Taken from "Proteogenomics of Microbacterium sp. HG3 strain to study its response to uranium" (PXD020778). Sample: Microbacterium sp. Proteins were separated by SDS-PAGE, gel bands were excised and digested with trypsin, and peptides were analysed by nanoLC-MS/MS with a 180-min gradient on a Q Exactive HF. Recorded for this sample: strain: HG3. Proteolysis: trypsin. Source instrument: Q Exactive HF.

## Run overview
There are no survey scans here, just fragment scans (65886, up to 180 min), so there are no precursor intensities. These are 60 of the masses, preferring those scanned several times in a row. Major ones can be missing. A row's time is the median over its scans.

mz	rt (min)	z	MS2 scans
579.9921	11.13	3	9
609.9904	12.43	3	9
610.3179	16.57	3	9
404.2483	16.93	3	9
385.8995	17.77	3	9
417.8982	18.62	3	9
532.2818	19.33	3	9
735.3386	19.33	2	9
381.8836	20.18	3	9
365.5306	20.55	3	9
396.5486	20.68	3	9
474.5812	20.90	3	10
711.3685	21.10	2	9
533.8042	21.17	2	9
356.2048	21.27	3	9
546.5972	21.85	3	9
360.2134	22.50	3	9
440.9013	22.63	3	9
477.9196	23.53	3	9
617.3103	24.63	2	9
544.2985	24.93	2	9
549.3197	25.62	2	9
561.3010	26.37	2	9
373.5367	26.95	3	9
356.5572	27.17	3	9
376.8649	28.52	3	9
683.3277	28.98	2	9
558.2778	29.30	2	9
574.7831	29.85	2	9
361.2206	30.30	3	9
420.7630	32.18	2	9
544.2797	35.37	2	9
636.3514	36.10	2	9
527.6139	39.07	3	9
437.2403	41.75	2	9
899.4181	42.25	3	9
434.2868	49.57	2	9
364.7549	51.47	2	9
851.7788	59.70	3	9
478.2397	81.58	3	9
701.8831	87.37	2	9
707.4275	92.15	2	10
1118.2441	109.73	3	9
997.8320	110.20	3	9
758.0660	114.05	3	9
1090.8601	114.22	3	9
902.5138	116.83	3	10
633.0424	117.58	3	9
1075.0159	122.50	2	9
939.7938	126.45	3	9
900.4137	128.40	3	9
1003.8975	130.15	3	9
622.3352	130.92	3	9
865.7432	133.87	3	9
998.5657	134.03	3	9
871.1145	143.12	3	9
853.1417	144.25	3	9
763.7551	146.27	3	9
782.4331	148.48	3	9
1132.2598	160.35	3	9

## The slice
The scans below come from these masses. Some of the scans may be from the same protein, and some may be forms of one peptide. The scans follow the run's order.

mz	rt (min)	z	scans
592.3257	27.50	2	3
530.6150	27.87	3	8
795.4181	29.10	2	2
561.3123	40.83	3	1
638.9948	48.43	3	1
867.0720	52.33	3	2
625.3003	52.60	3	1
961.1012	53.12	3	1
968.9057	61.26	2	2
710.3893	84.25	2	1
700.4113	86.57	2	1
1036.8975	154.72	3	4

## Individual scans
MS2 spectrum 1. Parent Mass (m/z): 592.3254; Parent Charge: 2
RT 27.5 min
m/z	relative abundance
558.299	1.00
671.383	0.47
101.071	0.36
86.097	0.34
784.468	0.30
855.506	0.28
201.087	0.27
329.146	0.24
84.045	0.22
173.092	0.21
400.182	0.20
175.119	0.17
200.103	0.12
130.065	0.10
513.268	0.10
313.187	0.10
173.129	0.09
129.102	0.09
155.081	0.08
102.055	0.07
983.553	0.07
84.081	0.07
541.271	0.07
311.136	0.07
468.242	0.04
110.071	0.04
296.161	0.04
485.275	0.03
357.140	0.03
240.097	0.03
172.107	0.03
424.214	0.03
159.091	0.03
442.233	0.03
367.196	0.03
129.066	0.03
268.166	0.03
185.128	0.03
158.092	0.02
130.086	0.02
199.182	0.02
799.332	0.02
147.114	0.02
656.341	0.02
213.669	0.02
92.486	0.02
Explained peaks: 84.045 immonium E-H2O, 86.097 immonium L/I, 101.071 immonium Q, 102.055 immonium E, 129.066 GA internal, 158.092 y1-NH3+, 172.107 QA-CO internal, 173.092 a2+, 175.119 y1+, 185.128 AL internal, 200.103 QA internal, 201.087 b2+, 311.136 b3-H2O+, 313.187 QAL internal, 329.146 b3+, 400.182 b4+, 485.275 a5+, 513.268 b5+, 541.271 y6-NH3+, 558.299 y6+, 671.383 y7+, 784.468 y8+, 855.506 y9+, 983.553 y10+
Top candidate: AEQALLPASGAR
Reliability: confident
From: SIS domain-containing protein (MLI01_00550, A0A4Y4B3V6, Microbacterium maritypicum)

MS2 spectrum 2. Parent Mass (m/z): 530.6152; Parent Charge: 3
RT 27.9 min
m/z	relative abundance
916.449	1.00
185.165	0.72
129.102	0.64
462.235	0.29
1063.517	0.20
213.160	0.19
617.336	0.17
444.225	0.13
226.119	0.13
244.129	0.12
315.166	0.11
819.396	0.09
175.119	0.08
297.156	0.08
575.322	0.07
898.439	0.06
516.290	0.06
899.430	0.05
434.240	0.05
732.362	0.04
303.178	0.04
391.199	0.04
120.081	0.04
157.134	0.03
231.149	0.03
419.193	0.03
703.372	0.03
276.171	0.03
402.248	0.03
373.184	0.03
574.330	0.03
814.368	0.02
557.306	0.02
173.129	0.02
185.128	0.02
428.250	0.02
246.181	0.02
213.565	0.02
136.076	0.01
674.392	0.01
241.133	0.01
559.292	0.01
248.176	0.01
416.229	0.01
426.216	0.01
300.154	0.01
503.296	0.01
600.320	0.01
Explained peaks: 120.081 immonium F, 157.134 LA-CO internal, 175.119 y1+, 185.128 LA internal, 185.165 a2+, 213.160 b2+, 244.129 DK internal, 248.176 KF-CO internal, 276.171 KF internal, 300.154 LAD internal, 303.178 y2+, 315.166 ADK internal, 391.199 DKF internal, 402.248 y3+, 428.250 LADK internal, 462.235 ADKF internal, 516.290 y4+, 617.336 y5+, 674.392 b6+, 732.362 y6+, 819.396 y7+, 898.439 y8-H2O+, 899.430 y8-NH3+, 916.449 y8+, 1063.517 y9+
Top candidate: VLADKFPSDTNVQR
Reliability: confident

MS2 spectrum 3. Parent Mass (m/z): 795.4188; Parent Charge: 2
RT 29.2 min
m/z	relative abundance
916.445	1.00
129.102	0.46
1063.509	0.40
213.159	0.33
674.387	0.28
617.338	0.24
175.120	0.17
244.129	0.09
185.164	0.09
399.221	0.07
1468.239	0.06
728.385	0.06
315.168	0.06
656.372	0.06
The same neutral mass as scan 2, at another charge. Recurring here: that scan's b2+, b6+, y1+, y5+, y8+ and y9+.
Explained peaks: 175.120 y1+, 185.164 a2+, 213.159 b2+, 244.129 DK internal, 315.168 ADK internal, 399.221 b4+, 617.338 y5+, 656.372 b6-H2O+, 674.387 b6+, 916.445 y8+, 1063.509 y9+
Top candidate: VLADKFPSDTNVQR
Reliability: fairly confident

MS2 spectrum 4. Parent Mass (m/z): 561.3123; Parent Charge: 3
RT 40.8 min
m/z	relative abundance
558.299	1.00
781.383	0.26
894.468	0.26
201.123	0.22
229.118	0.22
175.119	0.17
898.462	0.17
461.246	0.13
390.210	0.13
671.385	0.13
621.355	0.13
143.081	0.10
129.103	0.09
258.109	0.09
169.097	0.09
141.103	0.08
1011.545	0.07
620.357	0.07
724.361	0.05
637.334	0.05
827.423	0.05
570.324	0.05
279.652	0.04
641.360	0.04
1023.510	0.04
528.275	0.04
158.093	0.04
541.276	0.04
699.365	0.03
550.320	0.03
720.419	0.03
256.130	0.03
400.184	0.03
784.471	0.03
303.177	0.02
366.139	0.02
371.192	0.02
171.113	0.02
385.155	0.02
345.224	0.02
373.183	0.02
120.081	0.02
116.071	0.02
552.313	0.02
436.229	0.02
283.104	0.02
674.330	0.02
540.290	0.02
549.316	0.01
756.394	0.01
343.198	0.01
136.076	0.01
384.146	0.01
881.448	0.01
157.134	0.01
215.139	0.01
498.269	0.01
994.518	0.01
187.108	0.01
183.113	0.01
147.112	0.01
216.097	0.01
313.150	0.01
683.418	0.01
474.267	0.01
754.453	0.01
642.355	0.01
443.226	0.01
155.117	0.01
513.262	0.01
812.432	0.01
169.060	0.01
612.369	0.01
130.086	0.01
Against scan 1, the neutral mass is about 498.28 Da heavier. The peaks in common include that scan's y1+, y6+, y7+ and y8+. Shifted by that mass: scan 1's b2+ to 699.365 (b7+ here), b3+ to 827.423 (b8+ here), b4+ to 898.462 (b9+ here), b5+ to 1011.545 (b10+ here).
Explained peaks: 141.103 PA-CO internal, 143.081 b2+, 158.093 y1-NH3+, 169.097 PA internal, 175.119 y1+, 201.123 DL-CO internal, 216.097 ASG internal, 229.118 DL internal, 256.130 PAS internal, 258.109 b3+, 279.652 y6++, 303.177 y3+, 313.150 PASG internal, 343.198 a4+, 371.192 b4+, 373.183 y4-NH3+, 390.210 y4+, 400.184 AEQA internal, 461.246 y5+, 540.290 y6-H2O+, 541.276 y6-NH3+, 552.313 b6-H2O+, 558.299 y6+, 570.324 b6+, 671.385 y7+, 699.365 b7+, 784.471 y8+, 827.423 b8+, 898.462 b9+, 994.518 b10-NH3+, 1011.545 b10+
Top candidate: AADLKAEQALLPASGAR
Reliability: confident
From: SIS domain-containing protein (MLI01_00550, A0A4Y4B3V6, Microbacterium maritypicum)

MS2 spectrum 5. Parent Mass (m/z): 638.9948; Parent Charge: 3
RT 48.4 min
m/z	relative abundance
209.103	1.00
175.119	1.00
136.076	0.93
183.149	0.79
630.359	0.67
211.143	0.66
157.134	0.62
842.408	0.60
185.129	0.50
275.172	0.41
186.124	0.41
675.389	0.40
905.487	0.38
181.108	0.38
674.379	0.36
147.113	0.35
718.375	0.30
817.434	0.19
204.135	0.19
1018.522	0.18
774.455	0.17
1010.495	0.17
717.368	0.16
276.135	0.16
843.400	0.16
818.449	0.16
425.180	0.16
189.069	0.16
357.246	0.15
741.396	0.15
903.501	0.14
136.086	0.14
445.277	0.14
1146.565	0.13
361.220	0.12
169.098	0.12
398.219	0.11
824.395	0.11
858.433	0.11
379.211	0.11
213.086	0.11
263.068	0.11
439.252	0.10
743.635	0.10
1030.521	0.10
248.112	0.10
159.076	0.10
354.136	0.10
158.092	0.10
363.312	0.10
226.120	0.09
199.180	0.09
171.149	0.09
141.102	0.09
Explained peaks: 147.113 y1+, 186.124 y2-H2O+, 204.135 y2+, 275.172 y3+, 398.219 b3+, 445.277 y5+, 630.359 y7+, 741.396 y8-NH3+, 824.395 b7-H2O+, 842.408 b7+, 905.487 y9+, 1010.495 b9+
Top candidate: FIHTEVDPAFQGQGLAGK
Reliability: fairly confident

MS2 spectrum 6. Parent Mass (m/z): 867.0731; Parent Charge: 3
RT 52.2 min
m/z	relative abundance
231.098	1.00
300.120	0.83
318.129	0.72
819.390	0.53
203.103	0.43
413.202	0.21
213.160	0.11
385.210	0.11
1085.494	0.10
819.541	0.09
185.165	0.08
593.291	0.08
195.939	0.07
Explained peaks: 203.103 a2+, 231.098 b2+, 300.120 b3-H2O+, 318.129 b3+, 413.202 b4-H2O+, 593.291 y4+, 819.390 y6+
Top candidate: TESLPGAHMREELNSQPEMWTR
Reliability: tentative
From: SIS domain-containing protein (MLI01_00550, A0A4Y4B3V6, Microbacterium maritypicum), if the peptide is right

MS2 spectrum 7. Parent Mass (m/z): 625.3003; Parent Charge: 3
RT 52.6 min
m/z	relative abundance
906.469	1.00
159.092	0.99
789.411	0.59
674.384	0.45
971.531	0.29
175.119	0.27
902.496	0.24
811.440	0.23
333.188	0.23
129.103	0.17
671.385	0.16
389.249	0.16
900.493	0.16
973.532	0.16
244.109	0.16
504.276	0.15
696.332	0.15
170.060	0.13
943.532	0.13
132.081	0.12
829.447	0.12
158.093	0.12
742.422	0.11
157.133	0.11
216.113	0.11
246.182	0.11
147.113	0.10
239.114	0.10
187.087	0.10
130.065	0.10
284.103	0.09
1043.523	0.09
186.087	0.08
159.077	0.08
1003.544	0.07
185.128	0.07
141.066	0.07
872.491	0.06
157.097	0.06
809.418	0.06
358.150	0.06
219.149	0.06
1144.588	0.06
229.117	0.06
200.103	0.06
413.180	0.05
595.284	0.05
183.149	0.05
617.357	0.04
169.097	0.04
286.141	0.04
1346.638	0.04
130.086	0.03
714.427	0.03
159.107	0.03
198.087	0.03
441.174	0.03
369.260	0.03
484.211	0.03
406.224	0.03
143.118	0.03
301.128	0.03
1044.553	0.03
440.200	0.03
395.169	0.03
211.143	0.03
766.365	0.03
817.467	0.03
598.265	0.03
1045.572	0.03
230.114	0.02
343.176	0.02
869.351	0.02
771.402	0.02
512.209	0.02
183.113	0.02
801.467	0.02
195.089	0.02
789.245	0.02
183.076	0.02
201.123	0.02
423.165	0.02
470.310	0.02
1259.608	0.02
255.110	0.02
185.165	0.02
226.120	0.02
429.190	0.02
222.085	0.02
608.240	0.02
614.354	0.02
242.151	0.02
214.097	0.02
Explained peaks: 129.103 a2+, 157.097 b2+, 158.093 y1-NH3+, 159.092 immonium W, 175.119 y1+, 333.188 y3+, 343.176 b3+, 358.150 GWN internal, 429.190 GWNA internal, 441.174 SDTH internal, 595.284 y5+, 598.265 b6-NH3+, 696.332 y6+, 766.365 y14++, 809.418 y7+, 906.469 y8+, 1043.523 y9+, 1144.588 y10+, 1259.608 y11+, 1346.638 y12+
Top candidate: VGWNASDTHPLTFDSAR
Reliability: confident

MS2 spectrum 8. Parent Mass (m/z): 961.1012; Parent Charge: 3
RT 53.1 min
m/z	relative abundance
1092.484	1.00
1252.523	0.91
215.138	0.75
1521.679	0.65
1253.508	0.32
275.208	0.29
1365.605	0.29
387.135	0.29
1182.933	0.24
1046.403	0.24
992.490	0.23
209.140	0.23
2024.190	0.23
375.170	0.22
Explained peaks: 215.138 b2+, 275.208 y2+, 375.170 b3+, 387.135 C[Carbamidomethyl]PE internal, 1092.484 y9+, 1252.523 y10+, 1365.605 y11+, 1521.679 y13+
Top candidate: TIC[Carbamidomethyl]PEC[Carbamidomethyl]QTQAAVGVIC[Carbamidomethyl]PEC[Carbamidomethyl]MNADKK picked at isotope +1
Reliability: fairly confident

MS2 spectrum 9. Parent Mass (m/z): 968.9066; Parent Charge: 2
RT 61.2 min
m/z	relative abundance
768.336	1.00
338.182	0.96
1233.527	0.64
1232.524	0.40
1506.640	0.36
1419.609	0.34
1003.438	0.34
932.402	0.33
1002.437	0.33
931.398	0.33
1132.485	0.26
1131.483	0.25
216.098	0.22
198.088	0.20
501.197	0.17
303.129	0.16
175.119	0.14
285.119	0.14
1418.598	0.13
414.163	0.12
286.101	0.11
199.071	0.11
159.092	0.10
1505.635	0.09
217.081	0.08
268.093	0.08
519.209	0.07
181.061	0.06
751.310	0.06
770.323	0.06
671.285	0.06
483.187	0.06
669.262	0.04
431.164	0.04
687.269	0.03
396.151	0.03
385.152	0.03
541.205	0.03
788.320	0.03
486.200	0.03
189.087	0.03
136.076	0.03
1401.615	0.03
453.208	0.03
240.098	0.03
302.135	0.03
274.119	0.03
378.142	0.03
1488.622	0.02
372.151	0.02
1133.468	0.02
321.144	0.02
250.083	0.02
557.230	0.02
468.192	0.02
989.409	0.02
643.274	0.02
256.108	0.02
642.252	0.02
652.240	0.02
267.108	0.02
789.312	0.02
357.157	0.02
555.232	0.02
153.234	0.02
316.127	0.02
Explained peaks: 136.076 immonium Y, 159.092 immonium W, 175.119 y1+, 189.087 a2+, 198.088 SQ-H2O internal, 199.071 b2-H2O+, 216.098 SQ internal, 217.081 b2+, 256.108 SW-H2O internal, 274.119 SW internal, 285.119 SSQ-H2O internal, 286.101 b3-H2O+, 302.135 TEA internal, 303.129 SSQ internal, 338.182 y2+, 414.163 b4-H2O+, 453.208 y3+, 501.197 b5-H2O+, 519.209 b5+, 557.230 y9-H2O++, 671.285 y5+, 687.269 b6-H2O+, 751.310 y6-NH3+, 768.336 y6+, 788.320 b7-H2O+, 789.312 b7-NH3+, 931.398 y7+, 932.402 y7+ 13C, 1002.437 y8+, 1003.438 y8+ 13C, 1131.483 y9+, 1132.485 y9+ 13C, 1232.524 y10+, 1418.598 y11+, 1488.622 y12-NH3+, 1505.635 y12+
Top candidate: ESSQSWTEAYPSMDYR
Reliability: confident
From: SIS domain-containing protein (MLI01_00550, A0A4Y4B3V6, Microbacterium maritypicum)

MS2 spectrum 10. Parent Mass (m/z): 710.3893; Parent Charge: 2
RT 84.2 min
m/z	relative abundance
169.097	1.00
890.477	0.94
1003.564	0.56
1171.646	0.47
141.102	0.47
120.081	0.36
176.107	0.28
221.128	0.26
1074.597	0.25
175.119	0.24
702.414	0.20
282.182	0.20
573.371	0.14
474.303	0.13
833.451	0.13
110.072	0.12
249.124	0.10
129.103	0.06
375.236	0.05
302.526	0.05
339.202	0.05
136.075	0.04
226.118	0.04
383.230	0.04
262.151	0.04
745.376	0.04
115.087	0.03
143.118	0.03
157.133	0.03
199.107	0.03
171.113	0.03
Explained peaks: 120.081 immonium F, 141.102 PA-CO internal, 143.118 LG-CO internal, 169.097 PA internal, 171.113 LG internal, 175.119 y1+, 199.107 TP internal, 221.128 a2+, 249.124 b2+, 262.151 y2+, 282.182 PAL internal, 339.202 PALG internal, 375.236 y3+, 383.230 TPAL internal, 474.303 y4+, 573.371 y5+, 702.414 y6+, 833.451 y7+, 890.477 y8+, 1003.564 y9+, 1074.597 y10+, 1171.646 y11+
Top candidate: FTPALGMEVVLSR
Reliability: confident

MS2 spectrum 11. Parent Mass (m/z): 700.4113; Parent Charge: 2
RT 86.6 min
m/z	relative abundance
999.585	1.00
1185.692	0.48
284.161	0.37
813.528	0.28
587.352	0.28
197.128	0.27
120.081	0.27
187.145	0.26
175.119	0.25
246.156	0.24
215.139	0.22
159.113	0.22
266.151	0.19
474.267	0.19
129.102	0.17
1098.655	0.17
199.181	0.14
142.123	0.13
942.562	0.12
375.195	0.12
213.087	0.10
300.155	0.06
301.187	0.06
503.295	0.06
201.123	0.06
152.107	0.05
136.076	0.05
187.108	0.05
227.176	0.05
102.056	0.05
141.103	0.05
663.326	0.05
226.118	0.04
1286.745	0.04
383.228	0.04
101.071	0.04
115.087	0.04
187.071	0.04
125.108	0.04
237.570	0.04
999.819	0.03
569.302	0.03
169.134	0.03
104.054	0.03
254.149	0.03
Explained peaks: 102.056 immonium E, 159.113 SV-CO internal, 175.119 y1+, 187.071 GE internal, 187.108 SV internal, 187.145 a2+, 197.128 b2-H2O+, 199.181 LL-CO internal, 215.139 b2+, 227.176 LL internal, 246.156 y2+, 284.161 b3-H2O+, 300.155 GEL internal, 375.195 y3+, 383.228 b4-H2O+, 474.267 y4+, 569.302 b6-H2O+, 587.352 y5+, 813.528 y7+, 942.562 y8+, 999.585 y9+, 1098.655 y10+, 1185.692 y11+, 1286.745 y12+
Top candidate: LTSVGELLLVEAR
Reliability: confident

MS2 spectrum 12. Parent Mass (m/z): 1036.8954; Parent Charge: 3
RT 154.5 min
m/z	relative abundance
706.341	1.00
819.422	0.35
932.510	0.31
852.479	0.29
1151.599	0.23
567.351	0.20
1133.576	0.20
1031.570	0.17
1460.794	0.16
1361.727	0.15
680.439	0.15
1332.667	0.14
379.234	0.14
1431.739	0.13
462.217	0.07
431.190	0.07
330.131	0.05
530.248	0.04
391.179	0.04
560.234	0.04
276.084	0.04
Explained peaks: 391.179 y3+, 431.190 PFAD internal, 462.217 y4+, 560.234 PFADE internal, 567.351 b6+, 680.439 b7+, 706.341 y6+, 819.422 y7+, 852.479 b9+, 932.510 y8+, 1031.570 y9+, 1133.576 b12-H2O+, 1151.599 b12+, 1361.727 b14+, 1460.794 b15+
Top candidate: IPTVGVIGDPDSPLVSLVDEAVLLPFADEK picked at isotope +3
Reliability: fairly confident
From: SIS domain-containing protein (MLI01_00550, A0A4Y4B3V6, Microbacterium maritypicum)

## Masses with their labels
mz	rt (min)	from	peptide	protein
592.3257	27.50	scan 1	AEQALLPASGAR	SIS domain-containing protein (A0A4Y4B3V6)
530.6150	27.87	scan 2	VLADKFPSDTNVQR	-
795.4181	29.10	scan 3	VLADKFPSDTNVQR	-
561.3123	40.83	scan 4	AADLKAEQALLPASGAR	SIS domain-containing protein (A0A4Y4B3V6)
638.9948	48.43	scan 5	FIHTEVDPAFQGQGLAGK	-
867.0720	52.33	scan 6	TESLPGAHMREELNSQPEMWTR (uncertain)	SIS domain-containing protein (A0A4Y4B3V6), if the peptide is right
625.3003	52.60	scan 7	VGWNASDTHPLTFDSAR	-
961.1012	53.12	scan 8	TIC[Carbamidomethyl]PEC[Carbamidomethyl]QTQAAVGVIC[Carbamidomethyl]PEC[Carbamidomethyl]MNADKK picked at isotope +1	-
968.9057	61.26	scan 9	ESSQSWTEAYPSMDYR	SIS domain-containing protein (A0A4Y4B3V6)
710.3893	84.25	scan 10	FTPALGMEVVLSR	-
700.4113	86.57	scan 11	LTSVGELLLVEAR	-
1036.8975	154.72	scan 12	IPTVGVIGDPDSPLVSLVDEAVLLPFADEK picked at isotope +3	SIS domain-containing protein (A0A4Y4B3V6)

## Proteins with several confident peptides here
- Scans 1, 4, 9 and 12: 4 peptides of SIS domain-containing protein (MLI01_00550, A0A4Y4B3V6, Microbacterium maritypicum). These scans cover residues 24-40, 108-137 and 206-221 of its 298 residues. Scan 6 may belong here too.